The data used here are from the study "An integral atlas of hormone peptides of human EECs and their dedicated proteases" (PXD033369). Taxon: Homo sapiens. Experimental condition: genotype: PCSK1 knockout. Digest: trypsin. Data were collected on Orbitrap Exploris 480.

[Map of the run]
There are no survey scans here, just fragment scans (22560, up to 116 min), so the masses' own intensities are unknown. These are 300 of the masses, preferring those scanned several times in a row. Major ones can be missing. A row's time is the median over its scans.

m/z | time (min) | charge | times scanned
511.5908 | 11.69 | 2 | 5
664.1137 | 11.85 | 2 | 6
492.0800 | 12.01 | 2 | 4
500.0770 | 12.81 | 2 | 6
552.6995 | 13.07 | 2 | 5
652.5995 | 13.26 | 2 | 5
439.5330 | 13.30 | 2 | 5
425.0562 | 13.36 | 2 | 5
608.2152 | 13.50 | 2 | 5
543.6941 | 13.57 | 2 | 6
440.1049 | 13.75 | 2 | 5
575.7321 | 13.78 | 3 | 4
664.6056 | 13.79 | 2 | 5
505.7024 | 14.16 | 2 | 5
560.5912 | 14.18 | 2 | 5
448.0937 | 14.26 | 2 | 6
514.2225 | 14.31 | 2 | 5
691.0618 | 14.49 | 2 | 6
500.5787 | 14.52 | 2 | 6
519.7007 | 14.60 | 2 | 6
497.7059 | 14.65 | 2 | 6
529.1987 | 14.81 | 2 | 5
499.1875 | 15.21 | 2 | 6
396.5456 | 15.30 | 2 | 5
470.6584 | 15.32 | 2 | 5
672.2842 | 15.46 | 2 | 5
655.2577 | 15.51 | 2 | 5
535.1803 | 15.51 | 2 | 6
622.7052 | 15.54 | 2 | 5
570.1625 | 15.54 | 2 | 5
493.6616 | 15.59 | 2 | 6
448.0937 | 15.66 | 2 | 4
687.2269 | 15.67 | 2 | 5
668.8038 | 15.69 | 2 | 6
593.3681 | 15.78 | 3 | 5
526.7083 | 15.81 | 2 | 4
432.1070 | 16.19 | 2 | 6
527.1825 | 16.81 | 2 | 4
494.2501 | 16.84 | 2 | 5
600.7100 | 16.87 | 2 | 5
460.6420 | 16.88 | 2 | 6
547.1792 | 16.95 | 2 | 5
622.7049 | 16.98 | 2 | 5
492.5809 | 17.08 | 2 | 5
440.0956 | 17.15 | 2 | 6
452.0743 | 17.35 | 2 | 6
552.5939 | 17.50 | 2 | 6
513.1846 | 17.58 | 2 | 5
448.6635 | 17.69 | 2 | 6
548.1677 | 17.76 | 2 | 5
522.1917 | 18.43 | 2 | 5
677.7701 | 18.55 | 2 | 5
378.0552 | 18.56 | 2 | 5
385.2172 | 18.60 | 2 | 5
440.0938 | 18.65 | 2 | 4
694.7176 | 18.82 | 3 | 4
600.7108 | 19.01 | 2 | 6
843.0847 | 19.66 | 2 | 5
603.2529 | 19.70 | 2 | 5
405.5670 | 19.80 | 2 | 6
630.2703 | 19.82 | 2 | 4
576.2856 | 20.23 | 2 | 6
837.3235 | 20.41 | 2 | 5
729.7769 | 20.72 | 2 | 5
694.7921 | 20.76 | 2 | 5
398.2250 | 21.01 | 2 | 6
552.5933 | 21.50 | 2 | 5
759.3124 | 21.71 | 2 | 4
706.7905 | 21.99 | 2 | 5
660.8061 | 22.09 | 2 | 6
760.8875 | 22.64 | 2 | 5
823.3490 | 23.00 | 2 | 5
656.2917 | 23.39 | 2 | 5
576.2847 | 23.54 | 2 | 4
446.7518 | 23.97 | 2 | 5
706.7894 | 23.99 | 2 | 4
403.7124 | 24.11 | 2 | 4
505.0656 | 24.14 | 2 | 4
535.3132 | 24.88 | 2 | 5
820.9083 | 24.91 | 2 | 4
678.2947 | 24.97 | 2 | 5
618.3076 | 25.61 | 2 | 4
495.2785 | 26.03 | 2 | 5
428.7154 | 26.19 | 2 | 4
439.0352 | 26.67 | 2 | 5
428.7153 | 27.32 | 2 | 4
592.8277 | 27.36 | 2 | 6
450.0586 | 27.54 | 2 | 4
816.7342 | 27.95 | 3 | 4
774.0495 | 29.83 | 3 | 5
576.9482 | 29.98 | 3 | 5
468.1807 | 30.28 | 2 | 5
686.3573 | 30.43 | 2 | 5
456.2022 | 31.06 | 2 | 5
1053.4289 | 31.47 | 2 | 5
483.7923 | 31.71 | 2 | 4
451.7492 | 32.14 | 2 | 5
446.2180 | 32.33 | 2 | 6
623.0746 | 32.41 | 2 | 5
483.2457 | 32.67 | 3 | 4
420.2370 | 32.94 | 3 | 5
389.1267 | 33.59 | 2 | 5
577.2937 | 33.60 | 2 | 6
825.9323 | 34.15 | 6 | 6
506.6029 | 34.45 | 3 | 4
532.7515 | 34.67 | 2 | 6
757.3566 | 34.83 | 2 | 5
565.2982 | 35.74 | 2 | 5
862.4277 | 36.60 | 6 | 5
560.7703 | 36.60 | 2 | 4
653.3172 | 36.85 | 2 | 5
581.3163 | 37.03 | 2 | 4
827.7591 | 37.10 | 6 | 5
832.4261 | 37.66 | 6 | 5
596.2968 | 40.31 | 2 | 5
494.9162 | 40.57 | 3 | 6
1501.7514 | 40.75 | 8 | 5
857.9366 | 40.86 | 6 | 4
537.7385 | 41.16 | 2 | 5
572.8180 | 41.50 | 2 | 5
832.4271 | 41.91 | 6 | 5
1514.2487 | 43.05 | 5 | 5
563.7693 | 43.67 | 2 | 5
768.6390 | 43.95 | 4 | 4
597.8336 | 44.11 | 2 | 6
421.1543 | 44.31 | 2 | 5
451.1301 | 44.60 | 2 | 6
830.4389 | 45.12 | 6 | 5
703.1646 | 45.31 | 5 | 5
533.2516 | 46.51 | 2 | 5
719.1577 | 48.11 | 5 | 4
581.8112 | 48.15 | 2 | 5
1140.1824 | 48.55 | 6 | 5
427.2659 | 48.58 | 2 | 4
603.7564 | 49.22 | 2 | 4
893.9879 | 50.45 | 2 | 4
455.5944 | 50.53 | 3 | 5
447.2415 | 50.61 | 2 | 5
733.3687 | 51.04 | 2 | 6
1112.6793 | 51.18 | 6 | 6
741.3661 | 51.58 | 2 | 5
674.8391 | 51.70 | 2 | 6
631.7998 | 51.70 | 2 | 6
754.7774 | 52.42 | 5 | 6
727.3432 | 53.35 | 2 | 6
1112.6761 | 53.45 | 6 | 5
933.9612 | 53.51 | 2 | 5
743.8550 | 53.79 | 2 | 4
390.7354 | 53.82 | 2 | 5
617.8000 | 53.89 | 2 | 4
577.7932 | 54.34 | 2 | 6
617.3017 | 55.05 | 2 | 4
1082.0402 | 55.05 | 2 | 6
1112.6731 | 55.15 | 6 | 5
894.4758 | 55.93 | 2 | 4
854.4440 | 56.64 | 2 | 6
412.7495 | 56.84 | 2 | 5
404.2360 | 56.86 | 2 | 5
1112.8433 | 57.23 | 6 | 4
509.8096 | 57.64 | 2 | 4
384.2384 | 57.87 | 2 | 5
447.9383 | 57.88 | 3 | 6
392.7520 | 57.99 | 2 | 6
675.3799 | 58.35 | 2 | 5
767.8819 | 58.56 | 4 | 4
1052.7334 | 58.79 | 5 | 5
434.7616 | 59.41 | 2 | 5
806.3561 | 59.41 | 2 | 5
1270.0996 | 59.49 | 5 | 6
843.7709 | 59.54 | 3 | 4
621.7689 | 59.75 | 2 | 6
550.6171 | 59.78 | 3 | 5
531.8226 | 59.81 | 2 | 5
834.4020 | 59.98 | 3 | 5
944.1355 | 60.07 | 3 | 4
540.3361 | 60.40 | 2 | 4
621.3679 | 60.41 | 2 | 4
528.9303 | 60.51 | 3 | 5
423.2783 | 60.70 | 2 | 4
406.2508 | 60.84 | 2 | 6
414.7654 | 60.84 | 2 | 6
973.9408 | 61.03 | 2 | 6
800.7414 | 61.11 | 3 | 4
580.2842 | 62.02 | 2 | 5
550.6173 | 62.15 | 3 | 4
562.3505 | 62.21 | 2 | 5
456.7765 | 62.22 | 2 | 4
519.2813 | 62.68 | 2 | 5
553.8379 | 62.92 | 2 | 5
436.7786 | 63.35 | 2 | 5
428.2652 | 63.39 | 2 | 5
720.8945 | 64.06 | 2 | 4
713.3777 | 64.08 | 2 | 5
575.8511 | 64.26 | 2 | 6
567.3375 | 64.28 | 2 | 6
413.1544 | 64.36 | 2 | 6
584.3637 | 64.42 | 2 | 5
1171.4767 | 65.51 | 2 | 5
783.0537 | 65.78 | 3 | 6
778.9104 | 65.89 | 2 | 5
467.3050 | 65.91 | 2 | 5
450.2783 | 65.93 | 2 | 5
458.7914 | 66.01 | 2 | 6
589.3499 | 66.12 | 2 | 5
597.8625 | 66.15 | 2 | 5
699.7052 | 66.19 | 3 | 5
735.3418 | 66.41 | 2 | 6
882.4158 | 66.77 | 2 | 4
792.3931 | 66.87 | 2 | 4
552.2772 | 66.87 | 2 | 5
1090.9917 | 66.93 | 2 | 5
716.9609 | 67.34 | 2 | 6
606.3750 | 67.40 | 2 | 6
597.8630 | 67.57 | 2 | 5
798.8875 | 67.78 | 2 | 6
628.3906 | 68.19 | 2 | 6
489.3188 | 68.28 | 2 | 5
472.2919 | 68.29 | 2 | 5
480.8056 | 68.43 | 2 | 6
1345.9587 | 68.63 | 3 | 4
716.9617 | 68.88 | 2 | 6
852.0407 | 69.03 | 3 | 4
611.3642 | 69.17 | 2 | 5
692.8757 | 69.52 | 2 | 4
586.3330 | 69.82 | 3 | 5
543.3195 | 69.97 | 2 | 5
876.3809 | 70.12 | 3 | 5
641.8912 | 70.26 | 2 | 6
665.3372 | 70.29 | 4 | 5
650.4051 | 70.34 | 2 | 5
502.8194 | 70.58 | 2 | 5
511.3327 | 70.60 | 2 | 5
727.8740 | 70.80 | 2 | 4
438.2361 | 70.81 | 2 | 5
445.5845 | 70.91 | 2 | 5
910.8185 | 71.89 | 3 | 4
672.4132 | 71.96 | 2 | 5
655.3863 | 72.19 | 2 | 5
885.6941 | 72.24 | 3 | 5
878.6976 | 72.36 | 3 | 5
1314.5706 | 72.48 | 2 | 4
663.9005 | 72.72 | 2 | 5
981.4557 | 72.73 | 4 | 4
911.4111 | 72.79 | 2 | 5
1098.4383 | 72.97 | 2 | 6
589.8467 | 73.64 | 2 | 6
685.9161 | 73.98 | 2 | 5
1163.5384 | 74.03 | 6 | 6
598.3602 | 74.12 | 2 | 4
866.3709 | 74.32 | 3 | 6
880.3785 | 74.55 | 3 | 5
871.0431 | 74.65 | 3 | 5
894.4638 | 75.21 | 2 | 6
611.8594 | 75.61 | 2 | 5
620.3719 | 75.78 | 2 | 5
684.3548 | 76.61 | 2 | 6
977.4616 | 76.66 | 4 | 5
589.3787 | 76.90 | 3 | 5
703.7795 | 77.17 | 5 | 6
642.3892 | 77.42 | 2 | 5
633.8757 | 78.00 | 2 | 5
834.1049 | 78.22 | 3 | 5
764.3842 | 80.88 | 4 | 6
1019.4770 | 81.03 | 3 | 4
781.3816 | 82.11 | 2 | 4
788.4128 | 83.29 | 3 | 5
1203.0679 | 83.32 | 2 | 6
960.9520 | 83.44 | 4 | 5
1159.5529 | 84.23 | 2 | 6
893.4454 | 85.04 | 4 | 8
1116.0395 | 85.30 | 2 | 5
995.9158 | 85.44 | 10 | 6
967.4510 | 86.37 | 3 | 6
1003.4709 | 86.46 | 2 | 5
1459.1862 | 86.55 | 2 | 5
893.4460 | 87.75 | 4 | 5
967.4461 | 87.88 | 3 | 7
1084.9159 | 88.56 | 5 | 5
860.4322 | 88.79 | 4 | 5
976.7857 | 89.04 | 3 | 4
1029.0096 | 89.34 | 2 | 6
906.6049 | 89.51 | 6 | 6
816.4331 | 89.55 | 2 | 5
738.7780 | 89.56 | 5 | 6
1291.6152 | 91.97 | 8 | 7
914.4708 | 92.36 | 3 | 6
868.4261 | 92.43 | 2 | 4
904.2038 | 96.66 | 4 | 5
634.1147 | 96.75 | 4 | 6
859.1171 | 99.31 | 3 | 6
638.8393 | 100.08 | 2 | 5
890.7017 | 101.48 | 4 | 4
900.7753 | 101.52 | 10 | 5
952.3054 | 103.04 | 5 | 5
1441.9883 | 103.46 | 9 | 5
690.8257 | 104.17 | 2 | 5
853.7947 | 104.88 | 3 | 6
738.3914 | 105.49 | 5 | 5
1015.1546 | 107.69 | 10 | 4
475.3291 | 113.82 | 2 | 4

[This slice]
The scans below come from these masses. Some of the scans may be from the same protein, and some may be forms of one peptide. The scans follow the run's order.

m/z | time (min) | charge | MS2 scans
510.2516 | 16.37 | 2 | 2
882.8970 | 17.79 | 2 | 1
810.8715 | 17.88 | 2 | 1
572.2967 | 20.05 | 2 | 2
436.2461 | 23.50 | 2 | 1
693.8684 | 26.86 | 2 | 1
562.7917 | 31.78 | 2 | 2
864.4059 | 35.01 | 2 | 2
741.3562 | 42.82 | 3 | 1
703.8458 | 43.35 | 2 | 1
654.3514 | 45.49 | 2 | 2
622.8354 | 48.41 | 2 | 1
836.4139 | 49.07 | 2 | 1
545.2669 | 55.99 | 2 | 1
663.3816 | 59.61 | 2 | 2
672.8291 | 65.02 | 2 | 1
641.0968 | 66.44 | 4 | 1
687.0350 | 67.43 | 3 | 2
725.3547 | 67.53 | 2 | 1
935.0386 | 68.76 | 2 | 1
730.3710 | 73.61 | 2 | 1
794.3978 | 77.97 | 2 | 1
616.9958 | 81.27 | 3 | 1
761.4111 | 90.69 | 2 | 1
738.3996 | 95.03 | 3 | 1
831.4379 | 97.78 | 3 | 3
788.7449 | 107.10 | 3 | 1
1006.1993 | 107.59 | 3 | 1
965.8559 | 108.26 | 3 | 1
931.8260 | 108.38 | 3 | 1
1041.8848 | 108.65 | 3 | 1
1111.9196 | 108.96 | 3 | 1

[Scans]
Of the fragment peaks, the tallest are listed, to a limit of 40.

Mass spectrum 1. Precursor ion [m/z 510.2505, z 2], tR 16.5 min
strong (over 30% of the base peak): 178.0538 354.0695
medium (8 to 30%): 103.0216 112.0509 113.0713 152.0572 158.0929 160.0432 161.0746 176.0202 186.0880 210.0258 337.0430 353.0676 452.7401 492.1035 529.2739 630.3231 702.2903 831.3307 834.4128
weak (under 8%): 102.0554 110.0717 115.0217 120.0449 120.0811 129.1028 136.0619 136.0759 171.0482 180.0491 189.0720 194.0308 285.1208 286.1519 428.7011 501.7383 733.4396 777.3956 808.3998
Top candidate: NAGFTPQER (confidence 99%)
Source protein: DNA repair nuclease/redox regulator APEX1 (APEX1, P27695)
Interpreted peaks:
529.2739,y4
630.3231,y5
777.3956,y6
834.4128,y7
186.0880,b2
286.1519,y2-H2O
158.0929,a2
501.7383,precursor-NH3^2
102.0554,imm. E
120.0811,imm. F

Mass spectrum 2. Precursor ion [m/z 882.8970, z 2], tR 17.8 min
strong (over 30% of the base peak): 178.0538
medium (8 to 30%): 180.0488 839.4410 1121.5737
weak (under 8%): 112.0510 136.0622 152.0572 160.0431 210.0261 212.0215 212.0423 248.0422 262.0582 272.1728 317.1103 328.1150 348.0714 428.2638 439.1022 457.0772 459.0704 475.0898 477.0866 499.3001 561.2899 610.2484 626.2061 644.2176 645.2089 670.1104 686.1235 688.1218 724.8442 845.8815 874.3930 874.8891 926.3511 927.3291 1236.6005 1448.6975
Top candidate: GSGDPDDPGQPQDAGVPR (confidence 90%)
Source protein: Retinoic acid receptor responder protein 1 (RARRES1, P49788)
Interpreted peaks:
272.1728,y2
428.2638,y4
499.3001,y5
839.4410,y8
1121.5737,y11
561.2899,y11^2
1236.6005,y12
724.8442,y14^2
317.1103,b4
644.2176,b7
926.3511,b10
626.2061,b7-H2O
328.1150,internal DPD
610.2484,internal PDDPGQ

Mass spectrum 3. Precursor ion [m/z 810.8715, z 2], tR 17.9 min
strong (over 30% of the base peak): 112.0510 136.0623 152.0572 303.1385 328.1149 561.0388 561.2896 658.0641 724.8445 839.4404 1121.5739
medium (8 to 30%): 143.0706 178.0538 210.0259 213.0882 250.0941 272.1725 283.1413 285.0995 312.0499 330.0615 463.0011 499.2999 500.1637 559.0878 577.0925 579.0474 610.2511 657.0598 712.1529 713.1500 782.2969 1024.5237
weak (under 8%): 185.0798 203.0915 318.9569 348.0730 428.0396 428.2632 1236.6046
Compared with scan 2, the neutral mass is about 144.05 Da lighter. Recurring here: that scan's y2, y4, y5, y8, y11, y11^2, y12 and y14^2. Shifted by that mass: that scan's b7 to 500.1637 (b5 here), b10 to 782.2969 (b8 here).
Top candidate: GDPDDPGQPQDAGVPR (confidence 99%)
Source protein: Retinoic acid receptor responder protein 1 (RARRES1, P49788)
Interpreted peaks:
272.1725,y2
428.2632,y4
499.2999,y5
839.4404,y8
1024.5237,y10
1121.5739,y11
561.2896,y11^2
1236.6046,y12
724.8445,y14^2
500.1637,b5
782.2969,b8
283.1413,internal PGQ
328.1149,internal DPD
610.2511,internal PDDPGQ

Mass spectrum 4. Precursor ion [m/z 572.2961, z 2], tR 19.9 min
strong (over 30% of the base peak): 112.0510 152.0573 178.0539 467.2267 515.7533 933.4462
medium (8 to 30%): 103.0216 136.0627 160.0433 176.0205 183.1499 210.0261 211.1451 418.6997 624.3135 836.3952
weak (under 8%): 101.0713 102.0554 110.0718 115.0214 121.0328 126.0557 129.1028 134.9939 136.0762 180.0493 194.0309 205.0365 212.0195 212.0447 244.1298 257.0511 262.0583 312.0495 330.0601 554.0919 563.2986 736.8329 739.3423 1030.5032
Top candidate: IPPPDYGAASR (confidence 99%)
Source protein: BAR/IMD domain-containing adapter protein 2 (BAIAP2, Q9UQB8)
Interpreted peaks:
624.3135,y6
739.3423,y7
836.3952,y8
418.6997,y8^2
933.4462,y9
467.2267,y9^2
1030.5032,y10
515.7533,y10^2
211.1451,b2
183.1499,a2
136.0762,imm. Y

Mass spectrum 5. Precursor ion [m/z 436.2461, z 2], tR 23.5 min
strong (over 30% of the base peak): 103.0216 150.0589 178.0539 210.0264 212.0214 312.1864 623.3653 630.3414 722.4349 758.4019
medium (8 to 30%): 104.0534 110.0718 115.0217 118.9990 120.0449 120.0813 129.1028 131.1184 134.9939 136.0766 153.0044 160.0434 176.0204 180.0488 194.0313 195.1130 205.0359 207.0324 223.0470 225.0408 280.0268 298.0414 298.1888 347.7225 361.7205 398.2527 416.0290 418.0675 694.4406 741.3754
Top candidate: IQRPQVM (confidence 98%)
Source protein: Mucin-17 (MUC17, Q685J3)
Interpreted peaks:
150.0589,y1
630.3414,y5
758.4019,y6
398.2527,b3
623.3653,b5
312.1864,b5^2
722.4349,b6
361.7205,b6^2
741.3754,y6-NH3
694.4406,a6
104.0534,imm. M

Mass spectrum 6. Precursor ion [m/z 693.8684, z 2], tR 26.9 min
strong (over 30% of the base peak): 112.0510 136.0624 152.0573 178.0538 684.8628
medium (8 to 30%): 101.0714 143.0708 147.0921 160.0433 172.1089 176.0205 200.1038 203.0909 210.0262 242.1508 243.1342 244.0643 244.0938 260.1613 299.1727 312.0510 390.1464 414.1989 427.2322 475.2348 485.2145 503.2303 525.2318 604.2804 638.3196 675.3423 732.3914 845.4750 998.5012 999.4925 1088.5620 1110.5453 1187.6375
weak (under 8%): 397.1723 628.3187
Top candidate: QAVDQIKSQEQL (confidence 99%)
Source protein: Ezrin (EZR, P15311)
Interpreted peaks:
260.1613,y2
732.3914,y6
845.4750,y7
1088.5620,y9
1187.6375,y10
200.1038,b2
299.1727,b3
414.1989,b4
628.3187,b11^2
242.1508,y2-H2O
243.1342,y2-NH3
397.1723,b4-NH3
525.2318,b5-NH3
638.3196,b6-NH3
1110.5453,b10-NH3
101.0714,a1
172.1089,a2
684.8628,precursor-H2O^2

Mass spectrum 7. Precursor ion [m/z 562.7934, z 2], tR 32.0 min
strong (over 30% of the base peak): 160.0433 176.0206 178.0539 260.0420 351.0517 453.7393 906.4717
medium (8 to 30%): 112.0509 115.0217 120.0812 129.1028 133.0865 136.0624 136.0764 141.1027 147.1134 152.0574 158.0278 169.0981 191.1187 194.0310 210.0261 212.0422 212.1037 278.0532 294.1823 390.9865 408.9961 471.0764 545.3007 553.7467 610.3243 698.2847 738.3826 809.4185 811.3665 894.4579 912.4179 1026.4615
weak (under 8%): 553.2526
Top candidate: AFPAQTASGFK (confidence 99%)
Source protein: BAR/IMD domain-containing adapter protein 2 (BAIAP2, Q9UQB8)
Interpreted peaks:
147.1134,y1
294.1823,y2
610.3243,y6
738.3826,y7
809.4185,y8
906.4717,y9
453.7393,y9^2
129.1028,y1-H2O
191.1187,a2
120.0812,imm. F

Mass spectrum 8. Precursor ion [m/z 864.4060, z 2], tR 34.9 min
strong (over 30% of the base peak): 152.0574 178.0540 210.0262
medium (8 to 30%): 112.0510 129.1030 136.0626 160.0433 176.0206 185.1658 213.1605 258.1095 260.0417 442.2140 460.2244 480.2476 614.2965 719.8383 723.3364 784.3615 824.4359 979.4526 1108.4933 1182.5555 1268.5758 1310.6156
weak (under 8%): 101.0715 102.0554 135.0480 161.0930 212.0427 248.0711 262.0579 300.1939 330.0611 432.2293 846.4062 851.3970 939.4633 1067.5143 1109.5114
Top candidate: LVSC[+57.0215]PGPLDQDQQEAA (confidence 99%)
Source protein: Mesothelin (MSLN, Q13421)
Interpreted peaks:
161.0930,y2
1268.5758,y12
213.1605,b2
300.1939,b3
460.2244,b4
614.2965,b6
824.4359,b8
939.4633,b9
1067.5143,b10
1182.5555,b11
1310.6156,b12
442.2140,b4-H2O
185.1658,a2
432.2293,a4
480.2476,internal PGPLD
101.0715,imm. Q
102.0554,imm. E

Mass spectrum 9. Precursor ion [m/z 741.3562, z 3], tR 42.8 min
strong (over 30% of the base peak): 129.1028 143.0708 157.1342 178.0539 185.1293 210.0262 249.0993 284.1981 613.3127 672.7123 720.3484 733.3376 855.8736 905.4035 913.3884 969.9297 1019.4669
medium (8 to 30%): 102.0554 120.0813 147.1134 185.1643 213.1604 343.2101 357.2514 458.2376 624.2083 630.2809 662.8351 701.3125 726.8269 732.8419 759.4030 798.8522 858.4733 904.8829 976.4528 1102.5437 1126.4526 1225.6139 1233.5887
Top candidate: ALVIDNGSGMC[+57.0215]KAGFAGDDAPR (confidence 99%)
Source protein: Actin, cytoplasmic 2 (ACTG1, P63261)
Interpreted peaks:
343.2101,y3
458.2376,y4
630.2809,y6
976.4528,y10
726.8269,y14^2
798.8522,y16^2
855.8736,y17^2
913.3884,y18^2
969.9297,y19^2
1019.4669,y20^2
185.1293,b2
284.1981,b3
157.1342,a2
185.1643,internal LV-CO
213.1604,internal LV
120.0813,imm. F

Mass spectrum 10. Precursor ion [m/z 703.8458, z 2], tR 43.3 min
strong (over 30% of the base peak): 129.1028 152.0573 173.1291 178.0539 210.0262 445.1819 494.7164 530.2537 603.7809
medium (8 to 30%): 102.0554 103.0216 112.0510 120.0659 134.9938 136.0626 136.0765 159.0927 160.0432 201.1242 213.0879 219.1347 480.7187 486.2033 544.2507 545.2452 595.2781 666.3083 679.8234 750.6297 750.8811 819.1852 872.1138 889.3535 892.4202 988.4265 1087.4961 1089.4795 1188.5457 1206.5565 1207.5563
Top candidate: SLPC[+57.0215]DIC[+57.0215]KDVVT (confidence 60%); else none of these (confidence 40%)
Source protein: Prosaposin (PSAP, P07602), if the peptide is right
Interpreted peaks:
120.0659,y1
219.1347,y2
1206.5565,y10
603.7809,y10^2
201.1242,b2
1089.4795,b9
545.2452,b9^2
1188.5457,b10
102.0554,y1-H2O
173.1291,a2
486.2033,internal LPC[+57.0215]D
1207.5563,y10 13C

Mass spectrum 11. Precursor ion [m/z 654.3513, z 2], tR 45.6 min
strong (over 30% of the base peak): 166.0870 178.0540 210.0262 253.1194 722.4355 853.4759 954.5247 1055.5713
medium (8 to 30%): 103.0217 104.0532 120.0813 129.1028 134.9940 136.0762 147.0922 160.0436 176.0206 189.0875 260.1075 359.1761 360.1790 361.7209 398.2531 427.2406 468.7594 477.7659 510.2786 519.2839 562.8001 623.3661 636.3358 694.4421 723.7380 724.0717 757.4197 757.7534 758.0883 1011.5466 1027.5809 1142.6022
Compared with scan 5, the neutral mass is about 436.21 Da heavier. The peaks in common include scan 5's b3, b5, b6 and b6^2.
Top candidate: IQRPQVMTTSF (confidence 99%)
Source protein: Mucin-17 (MUC17, Q685J3)
Interpreted peaks:
166.0870,y1
253.1194,y2
398.2531,b3
623.3661,b5
722.4355,b6
361.7209,b6^2
853.4759,b7
427.2406,b7^2
954.5247,b8
477.7659,b8^2
1055.5713,b9
1142.6022,b10
468.7594,b8-H2O^2
519.2839,b9-H2O^2
562.8001,b10-H2O^2
694.4421,a6
1027.5809,a9
189.0875,internal TS
359.1761,internal QVM
510.2786,internal QRPQ
104.0532,imm. M
120.0813,imm. F

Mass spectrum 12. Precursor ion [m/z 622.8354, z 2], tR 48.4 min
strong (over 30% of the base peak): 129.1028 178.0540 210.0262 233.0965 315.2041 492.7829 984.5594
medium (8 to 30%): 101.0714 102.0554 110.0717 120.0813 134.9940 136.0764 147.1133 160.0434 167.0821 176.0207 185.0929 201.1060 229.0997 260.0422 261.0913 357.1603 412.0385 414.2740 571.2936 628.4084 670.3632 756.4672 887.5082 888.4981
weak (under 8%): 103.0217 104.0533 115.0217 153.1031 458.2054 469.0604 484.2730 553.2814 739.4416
Top candidate: EMPMQTLVPAK (confidence 99%)
Source protein: Prosaposin (PSAP, P07602)
Interpreted peaks:
147.1133,y1
315.2041,y3
414.2740,y4
628.4084,y6
756.4672,y7
887.5082,y8
984.5594,y9
492.7829,y9^2
261.0913,b2
129.1028,y1-H2O
739.4416,y7-NH3
484.2730,y9-NH3^2
102.0554,a1
233.0965,a2
201.1060,internal MP-CO
229.0997,internal MP
357.1603,internal PMQ
458.2054,internal PMQT
571.2936,internal PMQTL
670.3632,internal PMQTLV
101.0714,imm. Q
104.0533,imm. M

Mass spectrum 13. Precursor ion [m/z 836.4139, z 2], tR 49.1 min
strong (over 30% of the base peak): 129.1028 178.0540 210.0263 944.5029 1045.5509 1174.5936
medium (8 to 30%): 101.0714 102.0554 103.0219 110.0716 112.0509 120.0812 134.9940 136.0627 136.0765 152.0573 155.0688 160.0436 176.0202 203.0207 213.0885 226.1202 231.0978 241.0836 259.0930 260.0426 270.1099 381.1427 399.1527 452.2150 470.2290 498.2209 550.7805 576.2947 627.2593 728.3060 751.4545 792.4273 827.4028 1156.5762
Top candidate: [+42.0106]-SGPDVETPSAIQIC[+57.0215]R (confidence 90%)
Source protein: Isoform 2 of Cytosolic acyl coenzyme A thioester hydrolase (ACOT7, O00154-2) (or a close relative)
Interpreted peaks:
576.2947,y4
944.5029,y8
1045.5509,y9
1174.5936,y10
399.1527,b4
498.2209,b5
627.2593,b6
728.3060,b7
1156.5762,y10-H2O
381.1427,b4-H2O
102.0554,a1
470.2290,a5
827.4028,precursor-H2O^2
213.0885,internal PD
231.0978,internal ET
270.1099,internal GPD
101.0714,imm. Q

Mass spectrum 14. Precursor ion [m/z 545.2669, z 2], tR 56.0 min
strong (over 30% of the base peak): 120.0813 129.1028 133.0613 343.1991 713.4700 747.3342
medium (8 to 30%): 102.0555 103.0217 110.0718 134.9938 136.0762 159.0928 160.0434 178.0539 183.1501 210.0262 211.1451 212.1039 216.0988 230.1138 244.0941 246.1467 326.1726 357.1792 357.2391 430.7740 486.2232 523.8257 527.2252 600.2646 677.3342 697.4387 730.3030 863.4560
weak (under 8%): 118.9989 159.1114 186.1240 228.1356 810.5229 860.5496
Top candidate: NELENFPLN (confidence 99%)
Source protein: Epidermal growth factor receptor kinase substrate 8 (EPS8, Q12929)
Interpreted peaks:
133.0613,y1
246.1467,y2
343.1991,y3
244.0941,b2
357.1792,b3
486.2232,b4
600.2646,b5
747.3342,b6
228.1356,y2-H2O
326.1726,y3-NH3
730.3030,b6-NH3
216.0988,a2
183.1501,internal PL-CO
211.1451,internal PL
102.0555,imm. E
120.0813,imm. F

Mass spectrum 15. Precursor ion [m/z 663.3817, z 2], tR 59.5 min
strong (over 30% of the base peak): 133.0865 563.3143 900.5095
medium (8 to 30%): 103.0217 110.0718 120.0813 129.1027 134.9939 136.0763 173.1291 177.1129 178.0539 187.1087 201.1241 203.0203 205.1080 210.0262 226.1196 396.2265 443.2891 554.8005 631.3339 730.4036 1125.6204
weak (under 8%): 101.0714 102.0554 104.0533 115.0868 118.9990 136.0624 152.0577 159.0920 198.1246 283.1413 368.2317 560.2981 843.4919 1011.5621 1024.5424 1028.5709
Top candidate: SIPQGIVAAWRQ (confidence 99%)
Source protein: Mesothelin (MSLN, Q13421)
Interpreted peaks:
560.2981,y4
631.3339,y5
730.4036,y6
843.4919,y7
900.5095,y8
1028.5709,y9
1125.6204,y10
563.3143,y10^2
201.1241,b2
554.8005,y10-NH3^2
173.1291,a2
198.1246,internal PQ-CO
226.1196,internal PQ
283.1413,internal PQG
396.2265,internal IPQG
101.0714,imm. Q
159.0920,imm. W

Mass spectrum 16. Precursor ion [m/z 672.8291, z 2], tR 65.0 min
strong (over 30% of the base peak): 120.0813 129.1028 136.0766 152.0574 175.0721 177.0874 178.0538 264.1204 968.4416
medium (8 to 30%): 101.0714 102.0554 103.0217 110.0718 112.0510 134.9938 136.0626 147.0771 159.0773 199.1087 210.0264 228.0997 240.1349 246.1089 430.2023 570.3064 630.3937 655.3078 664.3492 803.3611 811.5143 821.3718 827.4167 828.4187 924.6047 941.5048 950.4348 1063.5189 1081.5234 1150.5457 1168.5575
Top candidate: EKESAFEFLSSA (confidence 90%)
Source protein: Malate dehydrogenase, cytoplasmic (MDH1, P40925)
Interpreted peaks:
177.0874,y2
264.1204,y3
821.3718,b7
968.4416,b8
1081.5234,b9
1168.5575,b10
159.0773,y2-H2O
246.1089,y3-H2O
240.1349,b2-H2O
803.3611,b7-H2O
950.4348,b8-H2O
1063.5189,b9-H2O
1150.5457,b10-H2O
102.0554,a1
147.0771,internal SS-CO
175.0721,internal SS
120.0813,imm. F

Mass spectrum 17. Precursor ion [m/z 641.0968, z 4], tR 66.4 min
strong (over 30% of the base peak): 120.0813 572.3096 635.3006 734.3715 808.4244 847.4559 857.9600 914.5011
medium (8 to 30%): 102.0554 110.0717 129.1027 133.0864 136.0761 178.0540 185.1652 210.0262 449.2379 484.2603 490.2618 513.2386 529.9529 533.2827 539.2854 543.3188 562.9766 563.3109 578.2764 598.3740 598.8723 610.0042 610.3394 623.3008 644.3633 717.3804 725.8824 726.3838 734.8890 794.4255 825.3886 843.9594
Top candidate: DRFTDILVRHQSFVLVGETGSGK (confidence 90%)
Source protein: ATP-dependent RNA helicase DHX15 (DHX15, O43143)
Interpreted peaks:
449.2379,y5
578.2764,y6
635.3006,y7
734.3715,y8
847.4559,y9
734.8890,b12^2
490.2618,b12^3
808.4244,b13^2
539.2854,b13^3
857.9600,b14^2
572.3096,b14^3
914.5011,b15^2
610.0042,b15^3
129.1027,y1-H2O
725.8824,b12-H2O^2
726.3838,b12-NH3^2
102.0554,imm. E
110.0717,imm. H
120.0813,imm. F
610.3394,b15^3 13C

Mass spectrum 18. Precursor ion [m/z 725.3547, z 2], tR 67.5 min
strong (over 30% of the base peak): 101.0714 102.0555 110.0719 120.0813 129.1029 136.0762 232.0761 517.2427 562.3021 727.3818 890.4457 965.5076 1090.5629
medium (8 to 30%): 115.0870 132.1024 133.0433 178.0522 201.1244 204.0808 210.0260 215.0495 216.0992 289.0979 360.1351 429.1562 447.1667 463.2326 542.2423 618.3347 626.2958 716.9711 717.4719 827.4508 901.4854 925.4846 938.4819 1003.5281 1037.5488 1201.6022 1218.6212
Top candidate: AC[+57.0215]QSIYPLHDVF (confidence 99%)
Source protein: Small ribosomal subunit protein eS1 (RPS3A, P61247)
Interpreted peaks:
517.2427,y4
727.3818,y6
890.4457,y7
1003.5281,y8
1090.5629,y9
1218.6212,y10
232.0761,b2
360.1351,b3
447.1667,b4
1201.6022,y10-NH3
429.1562,b4-H2O
542.2423,b5-H2O
204.0808,a2
201.1244,internal SI
216.0992,internal QS
289.0979,internal C[+57.0215]Q
463.2326,internal PLHD
562.3021,internal PLHDV
101.0714,imm. Q
110.0719,imm. H
120.0813,imm. F
133.0433,imm. C(cam)
136.0762,imm. Y

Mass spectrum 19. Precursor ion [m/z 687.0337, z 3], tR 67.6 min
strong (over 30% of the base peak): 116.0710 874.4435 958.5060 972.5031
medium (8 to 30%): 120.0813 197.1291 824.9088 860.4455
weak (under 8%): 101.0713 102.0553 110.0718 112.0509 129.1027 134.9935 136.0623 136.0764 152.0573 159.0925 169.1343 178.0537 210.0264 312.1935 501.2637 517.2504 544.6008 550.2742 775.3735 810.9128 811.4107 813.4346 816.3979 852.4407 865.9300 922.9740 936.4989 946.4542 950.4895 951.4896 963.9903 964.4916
Top candidate: TGWRPGSGFTNTMRVVPVP (confidence 90%)
Source protein: Pyruvate kinase PKM (PKM, P14618)
Interpreted peaks:
116.0710,y1
312.1935,y3
501.2637,b4
946.4542,b9
775.3735,b14^2
824.9088,b15^2
874.4435,b16^2
922.9740,b17^2
972.5031,b18^2
197.1291,y2-H2O
816.3979,b15-NH3^2
865.9300,b16-NH3^2
963.9903,b18-NH3^2
120.0813,imm. F
159.0925,imm. W
964.4916,b18-NH3^2 13C

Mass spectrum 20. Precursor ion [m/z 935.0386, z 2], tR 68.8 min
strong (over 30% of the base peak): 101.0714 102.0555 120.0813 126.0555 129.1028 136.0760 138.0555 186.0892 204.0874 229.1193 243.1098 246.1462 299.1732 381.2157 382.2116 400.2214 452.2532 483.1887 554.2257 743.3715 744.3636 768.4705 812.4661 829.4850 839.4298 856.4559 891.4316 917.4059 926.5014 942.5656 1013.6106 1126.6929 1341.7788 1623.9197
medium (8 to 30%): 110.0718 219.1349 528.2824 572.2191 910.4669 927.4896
Top candidate: ANLTQSQIALNEKLVNL (confidence 99%)
Source protein: Eukaryotic translation initiation factor 3 subunit F (EIF3F, O00303)
Interpreted peaks:
246.1462,y2
829.4850,y7
942.5656,y8
1013.6106,y9
1126.6929,y10
1341.7788,y12
186.0892,b2
299.1732,b3
400.2214,b4
528.2824,b5
743.3715,b7
856.4559,b8
927.4896,b9
1623.9197,b15
812.4661,b15^2
229.1193,y2-NH3
382.2116,b4-H2O
839.4298,b8-NH3
910.4669,b9-NH3
101.0714,imm. Q
102.0555,imm. E

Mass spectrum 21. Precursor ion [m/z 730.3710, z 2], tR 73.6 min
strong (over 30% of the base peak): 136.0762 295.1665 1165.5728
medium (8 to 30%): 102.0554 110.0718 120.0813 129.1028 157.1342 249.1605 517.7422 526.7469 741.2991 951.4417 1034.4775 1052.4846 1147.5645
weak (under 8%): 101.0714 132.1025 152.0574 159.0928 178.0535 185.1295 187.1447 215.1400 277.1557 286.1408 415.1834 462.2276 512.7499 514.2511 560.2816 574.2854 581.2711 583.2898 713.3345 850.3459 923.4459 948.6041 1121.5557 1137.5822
Top candidate: ALGSDHC[+57.0215]PITLYL (confidence 99%)
Source protein: DNA repair nuclease/redox regulator APEX1 (APEX1, P27695)
Interpreted peaks:
132.1025,y1
295.1665,y2
185.1295,b2
581.2711,b6
741.2991,b7
951.4417,b9
1052.4846,b10
526.7469,b10^2
1165.5728,b11
583.2898,b11^2
277.1557,y2-H2O
1034.4775,b10-H2O
517.7422,b10-H2O^2
1147.5645,b11-H2O
574.2854,b11-H2O^2
157.1342,a2
923.4459,a9
1137.5822,a11
187.1447,internal IT-CO
215.1400,internal IT
110.0718,imm. H
136.0762,imm. Y

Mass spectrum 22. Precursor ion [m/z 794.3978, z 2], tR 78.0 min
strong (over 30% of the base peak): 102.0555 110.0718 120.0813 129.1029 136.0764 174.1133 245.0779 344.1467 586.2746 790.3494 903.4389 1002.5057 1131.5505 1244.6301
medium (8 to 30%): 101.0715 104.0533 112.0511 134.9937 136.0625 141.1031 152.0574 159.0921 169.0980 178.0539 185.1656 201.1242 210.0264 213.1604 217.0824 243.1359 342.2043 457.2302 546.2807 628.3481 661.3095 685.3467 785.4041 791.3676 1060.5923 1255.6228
Top candidate: DEVLEVLEDGRQW (confidence 99%)
Source protein: Epidermal growth factor receptor kinase substrate 8-like protein 2 (EPS8L2, Q9H6S3)
Interpreted peaks:
546.2807,y4
661.3095,y5
790.3494,y6
903.4389,y7
1002.5057,y8
1131.5505,y9
1244.6301,y10
245.0779,b2
344.1467,b3
457.2302,b4
586.2746,b5
685.3467,b6
1255.6228,b11
217.0824,a2
185.1656,internal VL-CO
213.1604,internal VL
243.1359,internal LE
342.2043,internal EVL
101.0715,imm. Q
102.0555,imm. E
159.0921,imm. W

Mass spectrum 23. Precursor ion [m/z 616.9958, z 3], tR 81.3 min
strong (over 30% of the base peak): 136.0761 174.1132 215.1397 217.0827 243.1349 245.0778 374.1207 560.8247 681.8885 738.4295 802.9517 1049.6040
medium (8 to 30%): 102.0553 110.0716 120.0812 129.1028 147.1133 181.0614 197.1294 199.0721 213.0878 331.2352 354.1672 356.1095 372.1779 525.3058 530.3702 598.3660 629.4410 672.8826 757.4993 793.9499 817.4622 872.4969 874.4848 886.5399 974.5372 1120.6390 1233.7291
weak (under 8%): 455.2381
Top candidate: DEEIELAYEQVAKALK (confidence 99%)
Source protein: Chloride intracellular channel protein 1 (CLIC1, O00299)
Interpreted peaks:
147.1133,y1
331.2352,y3
530.3702,y5
629.4410,y6
757.4993,y7
886.5399,y8
1049.6040,y9
525.3058,y9^2
1120.6390,y10
560.8247,y10^2
1233.7291,y11
681.8885,y12^2
738.4295,y13^2
802.9517,y14^2
245.0778,b2
374.1207,b3
129.1028,y1-H2O
672.8826,y12-H2O^2
793.9499,y14-H2O^2
356.1095,b3-H2O
217.0827,a2
215.1397,internal EI-CO
243.1349,internal EI
354.1672,internal EEI-H2O
372.1779,internal EEI
102.0553,imm. E
136.0761,imm. Y

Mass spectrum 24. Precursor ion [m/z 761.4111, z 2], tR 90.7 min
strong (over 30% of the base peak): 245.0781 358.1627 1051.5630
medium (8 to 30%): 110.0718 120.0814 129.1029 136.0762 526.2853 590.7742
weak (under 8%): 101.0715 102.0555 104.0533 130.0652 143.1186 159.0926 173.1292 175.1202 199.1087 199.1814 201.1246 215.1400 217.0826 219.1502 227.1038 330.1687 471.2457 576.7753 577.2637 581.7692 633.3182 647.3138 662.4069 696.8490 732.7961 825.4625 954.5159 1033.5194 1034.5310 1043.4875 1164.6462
Top candidate: DELIPEYLNFIR (confidence 99%)
Source protein: Heat shock protein HSP 90-beta (HSP90AB1, P08238)
Interpreted peaks:
175.1202,y1
662.4069,y5
825.4625,y6
954.5159,y7
1051.5630,y8
526.2853,y8^2
1164.6462,y9
245.0781,b2
358.1627,b3
471.2457,b4
1034.5310,y8-NH3
217.0826,a2
330.1687,a3
199.1087,internal PE-CO
227.1038,internal PE
102.0555,imm. E
120.0814,imm. F
136.0762,imm. Y

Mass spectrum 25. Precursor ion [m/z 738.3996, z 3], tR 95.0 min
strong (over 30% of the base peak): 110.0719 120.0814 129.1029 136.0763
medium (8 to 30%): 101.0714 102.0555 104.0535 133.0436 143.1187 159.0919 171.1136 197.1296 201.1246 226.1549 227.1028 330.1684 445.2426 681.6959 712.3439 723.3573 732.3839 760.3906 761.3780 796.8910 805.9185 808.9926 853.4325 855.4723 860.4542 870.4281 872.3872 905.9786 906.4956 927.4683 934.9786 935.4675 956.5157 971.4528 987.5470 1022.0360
Top candidate: GLMTTVHAITATQKTVDGPSGK (confidence 90%)
Source protein: Glyceraldehyde-3-phosphate dehydrogenase (GAPDH, P04406)
Interpreted peaks:
445.2426,y5
330.1684,y7^2
760.3906,y8
805.9185,y16^2
855.4723,y17^2
905.9786,y18^2
956.5157,y19^2
1022.0360,y20^2
681.6959,y20^3
171.1136,b2
129.1029,y1-H2O
906.4956,b9-H2O
143.1187,a2
732.3839,precursor-H2O^3
101.0714,imm. Q
104.0535,imm. M
110.0719,imm. H

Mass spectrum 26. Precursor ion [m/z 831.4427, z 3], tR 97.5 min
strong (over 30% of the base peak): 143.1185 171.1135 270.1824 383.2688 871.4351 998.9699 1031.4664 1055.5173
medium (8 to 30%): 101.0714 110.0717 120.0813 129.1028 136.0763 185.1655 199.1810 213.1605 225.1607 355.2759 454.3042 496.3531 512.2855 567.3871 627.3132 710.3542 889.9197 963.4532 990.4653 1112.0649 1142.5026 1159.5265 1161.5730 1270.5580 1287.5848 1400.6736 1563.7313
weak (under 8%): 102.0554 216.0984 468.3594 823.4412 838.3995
Top candidate: GLVLIAFSQYLQQC[+57.0215]PFDEHVK (confidence 99%)
Source protein: Albumin (ALB, P02769, Bos taurus), a common contaminant
Interpreted peaks:
512.2855,y4
627.3132,y5
871.4351,y7
1031.4664,y8
1159.5265,y9
1287.5848,y10
1400.6736,y11
1563.7313,y12
889.9197,y14^2
963.4532,y15^2
998.9699,y16^2
1055.5173,y17^2
1112.0649,y18^2
171.1135,b2
270.1824,b3
383.2688,b4
496.3531,b5
567.3871,b6
129.1028,y1-H2O
1142.5026,y9-NH3
1270.5580,y10-NH3
990.4653,y16-NH3^2
143.1185,a2
468.3594,a5
185.1655,internal LV-CO
213.1605,internal LV
216.0984,internal SQ
101.0714,imm. Q
102.0554,imm. E
110.0717,imm. H
120.0813,imm. F
136.0763,imm. Y

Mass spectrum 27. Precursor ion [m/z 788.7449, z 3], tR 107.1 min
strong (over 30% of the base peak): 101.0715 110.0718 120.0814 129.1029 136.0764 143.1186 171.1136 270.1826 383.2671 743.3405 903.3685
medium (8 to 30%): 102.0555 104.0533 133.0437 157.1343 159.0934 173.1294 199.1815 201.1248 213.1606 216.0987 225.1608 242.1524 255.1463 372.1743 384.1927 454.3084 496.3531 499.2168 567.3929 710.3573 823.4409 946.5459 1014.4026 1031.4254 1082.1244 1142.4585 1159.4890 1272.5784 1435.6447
Relative to scan 26, the neutral mass is about 128.09 Da lighter. Recurring here: that scan's b2, b3, b4, b5 and b6. Moved by the same mass: that scan's y4 to 384.1927 (y3 here), y5 to 499.2168 (y4 here), y7 to 743.3405 (y6 here), y8 to 903.3685 (y7 here), y9 to 1031.4254 (y8 here).
Top candidate: GLVLIAFSQYLQQC[+57.0215]PFDEHV (confidence 99%)
Source protein: Albumin (ALB, P02769, Bos taurus), a common contaminant
Interpreted peaks:
255.1463,y2
384.1927,y3
499.2168,y4
743.3405,y6
372.1743,y6^2
903.3685,y7
1031.4254,y8
1159.4890,y9
1272.5784,y10
1435.6447,y11
171.1136,b2
270.1826,b3
383.2671,b4
496.3531,b5
567.3929,b6
1014.4026,y8-NH3
1142.4585,y9-NH3
143.1186,a2
213.1606,internal LV
216.0987,internal SQ
242.1524,internal LQ
101.0715,imm. Q
102.0555,imm. E
110.0718,imm. H
120.0814,imm. F
133.0437,imm. C(cam)
136.0764,imm. Y

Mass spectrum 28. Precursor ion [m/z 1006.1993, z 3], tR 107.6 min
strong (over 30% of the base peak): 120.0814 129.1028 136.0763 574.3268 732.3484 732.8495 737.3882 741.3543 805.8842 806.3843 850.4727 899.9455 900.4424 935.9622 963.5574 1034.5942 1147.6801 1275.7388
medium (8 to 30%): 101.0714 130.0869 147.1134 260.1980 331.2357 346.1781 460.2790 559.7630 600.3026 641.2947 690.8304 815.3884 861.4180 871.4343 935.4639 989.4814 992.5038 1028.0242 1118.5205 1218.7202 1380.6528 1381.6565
Top candidate: KDQEVNFQEYVTFLGALALIYNEALK (confidence 99%)
Source protein: Protein S100-A6 (S100A6, P06703)
Interpreted peaks:
147.1134,y1
260.1980,y2
331.2357,y3
460.2790,y4
574.3268,y5
737.3882,y6
850.4727,y7
963.5574,y8
1034.5942,y9
1147.6801,y10
1218.7202,y11
1275.7388,y12
600.3026,b5
861.4180,b7
989.4814,b8
1118.5205,b9
559.7630,b9^2
641.2947,b10^2
1380.6528,b11
690.8304,b11^2
741.3543,b12^2
871.4343,b14^2
899.9455,b15^2
935.4639,b16^2
129.1028,y1-H2O
130.0869,y1-NH3
732.3484,b12-H2O^2
805.8842,b13-H2O^2
101.0714,imm. Q
120.0814,imm. F
136.0763,imm. Y
732.8495,b12-H2O^2 13C
806.3843,b13-H2O^2 13C
900.4424,b15^2 13C
935.9622,b16^2 13C
1381.6565,b11 13C

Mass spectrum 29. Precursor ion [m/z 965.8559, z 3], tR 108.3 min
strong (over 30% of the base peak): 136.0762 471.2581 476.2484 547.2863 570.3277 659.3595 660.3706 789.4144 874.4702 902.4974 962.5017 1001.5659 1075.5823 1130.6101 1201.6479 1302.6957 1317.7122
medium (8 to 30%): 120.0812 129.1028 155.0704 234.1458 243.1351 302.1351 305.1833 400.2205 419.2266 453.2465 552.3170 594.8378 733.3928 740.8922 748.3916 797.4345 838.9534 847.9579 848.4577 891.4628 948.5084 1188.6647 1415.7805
Top candidate: VGATAAVYSAAILEYLTAEVLELAGNASK (confidence 99%)
Source protein: Histone H2A.Z (H2AZ1, P0C0S5) (or a close relative)
Interpreted peaks:
234.1458,y2
305.1833,y3
419.2266,y4
476.2484,y5
547.2863,y6
660.3706,y7
789.4144,y8
902.4974,y9
1001.5659,y10
1130.6101,y11
1201.6479,y12
1302.6957,y13
1415.7805,y14
400.2205,b5
471.2581,b6
570.3277,b7
733.3928,b8
891.4628,b10
962.5017,b11
1075.5823,b12
1188.6647,b13
1317.7122,b14
453.2465,b6-H2O
552.3170,b7-H2O
129.1028,a2
243.1351,internal LE
302.1351,internal TAE
136.0762,imm. Y

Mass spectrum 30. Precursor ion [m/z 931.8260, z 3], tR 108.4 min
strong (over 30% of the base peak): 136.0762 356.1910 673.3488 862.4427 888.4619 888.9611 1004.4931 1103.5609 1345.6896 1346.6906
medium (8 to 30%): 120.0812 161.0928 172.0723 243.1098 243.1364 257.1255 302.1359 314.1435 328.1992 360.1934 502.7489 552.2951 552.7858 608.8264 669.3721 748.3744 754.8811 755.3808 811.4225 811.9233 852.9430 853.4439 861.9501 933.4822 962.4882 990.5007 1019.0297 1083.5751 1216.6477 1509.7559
Top candidate: VGAGAPVYM[+15.9949]AAVLEYLTAEILELAGNAA (confidence 50%); else VGAGAP[+15.9949]VYMAAVLEYLTAEILELAGNAA (confidence 10%); else none of these (confidence 40%)
The doubt is over which residue is modified.
Source protein: Histone H2A type 2-A (H2AC18, Q6FI13) (or a close relative), if the peptide is right
Interpreted peaks, taking the likeliest candidate:
161.0928,y2
356.1910,b5
1004.4931,b11
1103.5609,b12
1216.6477,b13
1345.6896,b14
257.1255,y3-H2O
328.1992,a5
243.1098,internal AGN
302.1359,internal TAE
360.1934,internal PVY
136.0762,imm. Y
1346.6906,b14 13C

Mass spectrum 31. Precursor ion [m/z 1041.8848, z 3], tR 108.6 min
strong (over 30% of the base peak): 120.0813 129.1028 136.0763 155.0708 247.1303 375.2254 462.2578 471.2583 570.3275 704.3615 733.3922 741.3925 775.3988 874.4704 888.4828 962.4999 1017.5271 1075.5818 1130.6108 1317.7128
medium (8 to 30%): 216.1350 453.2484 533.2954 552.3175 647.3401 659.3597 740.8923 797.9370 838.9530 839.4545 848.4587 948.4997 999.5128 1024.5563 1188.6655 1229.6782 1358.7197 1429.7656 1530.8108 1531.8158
Against scan 29, this peptide measures about 228.09 Da heavier. Recurring here: scan 29's b6, b7, b8, b11, b12, b13 and b14. Moved by the same mass: that scan's y10 to 1229.6782 (y12 here), y11 to 1358.7197 (y13 here), y12 to 1429.7656 (y14 here), y13 to 1530.8108 (y15 here).
Top candidate: VGATAAVYSAAILEYLTAEVLELAGNASKDL (confidence 99%)
Source protein: Histone H2A.Z (H2AZ1, P0C0S5) (or a close relative)
Interpreted peaks:
247.1303,y2
375.2254,y3
462.2578,y4
533.2954,y5
647.3401,y6
704.3615,y7
775.3988,y8
888.4828,y9
1017.5271,y10
1130.6108,y11
1229.6782,y12
1358.7197,y13
1429.7656,y14
1530.8108,y15
471.2583,b6
570.3275,b7
733.3922,b8
962.4999,b11
1075.5818,b12
1188.6655,b13
1317.7128,b14
999.5128,y10-H2O
453.2484,b6-H2O
552.3175,b7-H2O
129.1028,a2
216.1350,internal SK
136.0763,imm. Y
1531.8158,y15 13C

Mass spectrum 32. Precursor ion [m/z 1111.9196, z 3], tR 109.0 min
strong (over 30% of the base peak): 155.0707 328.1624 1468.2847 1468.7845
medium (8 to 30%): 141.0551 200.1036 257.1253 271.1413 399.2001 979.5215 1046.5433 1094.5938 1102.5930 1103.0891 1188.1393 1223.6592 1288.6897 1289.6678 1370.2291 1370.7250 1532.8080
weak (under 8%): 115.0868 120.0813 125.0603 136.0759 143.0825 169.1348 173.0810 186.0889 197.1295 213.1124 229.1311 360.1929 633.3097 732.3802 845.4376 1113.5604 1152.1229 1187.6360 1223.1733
Top candidate: [+43.0058]-VGAGAPVYMAAVLEYLTAEILELAGNAARDNK (confidence 40%); else none of these (confidence 60%)
Source protein: Histone H2A type 2-A (H2AC18, Q6FI13) (or a close relative), if the peptide is right
Interpreted peaks:
845.4376,y8
1102.5930,y20^2
1152.1229,y21^2
1187.6360,y22^2
1223.1733,y23^2
1288.6897,y24^2
1370.2291,y25^2
1468.2847,y27^2
143.0825,b1
200.1036,b2
271.1413,b3
328.1624,b4
399.2001,b5
115.0868,a1
186.0889,internal GAG
257.1253,internal NAA
360.1929,internal PVY
633.3097,internal PVYMAA
136.0759,imm. Y
1103.0891,y20^2 13C
1188.1393,y22^2 13C
1370.7250,y25^2 13C
1468.7845,y27^2 13C

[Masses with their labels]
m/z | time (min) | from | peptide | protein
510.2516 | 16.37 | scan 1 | NAGFTPQER | APEX1
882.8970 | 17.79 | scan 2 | GSGDPDDPGQPQDAGVPR | RARRES1
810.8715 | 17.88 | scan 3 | GDPDDPGQPQDAGVPR | RARRES1
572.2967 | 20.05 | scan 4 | IPPPDYGAASR | BAIAP2
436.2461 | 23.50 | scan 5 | IQRPQVM | MUC17
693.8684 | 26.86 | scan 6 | QAVDQIKSQEQL | EZR
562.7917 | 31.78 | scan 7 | AFPAQTASGFK | BAIAP2
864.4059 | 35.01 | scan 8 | LVSC[+57.0215]PGPLDQDQQEAA | MSLN
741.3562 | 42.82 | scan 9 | ALVIDNGSGMC[+57.0215]KAGFAGDDAPR | ACTG1
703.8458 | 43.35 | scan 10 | SLPC[+57.0215]DIC[+57.0215]KDVVT (uncertain) | PSAP, if the peptide is right
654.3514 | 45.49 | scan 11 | IQRPQVMTTSF | MUC17
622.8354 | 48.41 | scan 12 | EMPMQTLVPAK | PSAP
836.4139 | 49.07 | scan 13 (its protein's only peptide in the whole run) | [+42.0106]-SGPDVETPSAIQIC[+57.0215]R | ACOT7 (or a close relative) (rests on one peptide)
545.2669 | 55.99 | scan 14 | NELENFPLN | EPS8
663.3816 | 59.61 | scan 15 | SIPQGIVAAWRQ | MSLN
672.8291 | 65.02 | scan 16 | EKESAFEFLSSA | MDH1
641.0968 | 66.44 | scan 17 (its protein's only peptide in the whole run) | DRFTDILVRHQSFVLVGETGSGK | DHX15 (rests on one peptide)
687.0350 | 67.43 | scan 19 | TGWRPGSGFTNTMRVVPVP | PKM
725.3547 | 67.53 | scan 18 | AC[+57.0215]QSIYPLHDVF | RPS3A
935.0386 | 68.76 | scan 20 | ANLTQSQIALNEKLVNL | EIF3F
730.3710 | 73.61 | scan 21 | ALGSDHC[+57.0215]PITLYL | APEX1
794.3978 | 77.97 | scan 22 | DEVLEVLEDGRQW | EPS8L2
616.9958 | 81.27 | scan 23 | DEEIELAYEQVAKALK | CLIC1
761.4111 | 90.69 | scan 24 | DELIPEYLNFIR | HSP90AB1
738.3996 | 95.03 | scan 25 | GLMTTVHAITATQKTVDGPSGK | GAPDH
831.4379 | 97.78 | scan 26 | GLVLIAFSQYLQQC[+57.0215]PFDEHVK | ALB of Bos taurus, a contaminant
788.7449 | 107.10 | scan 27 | GLVLIAFSQYLQQC[+57.0215]PFDEHV | ALB of Bos taurus, a contaminant
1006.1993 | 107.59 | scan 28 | KDQEVNFQEYVTFLGALALIYNEALK | S100A6
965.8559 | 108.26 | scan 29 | VGATAAVYSAAILEYLTAEVLELAGNASK | H2AZ1 (or a close relative)
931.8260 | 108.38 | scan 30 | VGAGAPVYM[+15.9949]AAVLEYLTAEILELAGNAA (uncertain) | H2AC18 (or a close relative), if the peptide is right
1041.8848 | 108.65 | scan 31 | VGATAAVYSAAILEYLTAEVLELAGNASKDL | H2AZ1 (or a close relative)
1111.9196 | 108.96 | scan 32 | [+43.0058]-VGAGAPVYMAAVLEYLTAEILELAGNAARDNK (only a guess) | H2AC18 (or a close relative), if the peptide is right

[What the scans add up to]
- Scans 1 and 21: 2 peptides of DNA repair nuclease/redox regulator APEX1 (APEX1, P27695). These scans cover residues 229-237 and 304-316 of its 318 residues.
- Scans 2 and 3: 2 peptides of Retinoic acid receptor responder protein 1 (RARRES1, P49788). These scans cover residues 39-56 of its 294 residues.
- Scans 4 and 7: 2 peptides of BAR/IMD domain-containing adapter protein 2 (BAIAP2, Q9UQB8). These scans cover residues 466-487 of its 552 residues.
- Scans 5 and 11: 2 peptides of Mucin-17 (MUC17, Q685J3). These scans cover residues 4483-4493 of its 4493 residues.
- Scans 8 and 15: 2 peptides of Mesothelin (MSLN, Q13421). These scans cover residues 208-223 and 262-273 of its 630 residues.
- Scans 26 and 27: 2 peptides of Albumin (ALB, P02769, Bos taurus), a common contaminant. These scans cover residues 45-65 of its 607 residues.
- Scans 29 and 31: 2 peptides of Histone H2A.Z (H2AZ1, P0C0S5). These scans cover residues 47-77 of its 128 residues. Each could also come from a close relative.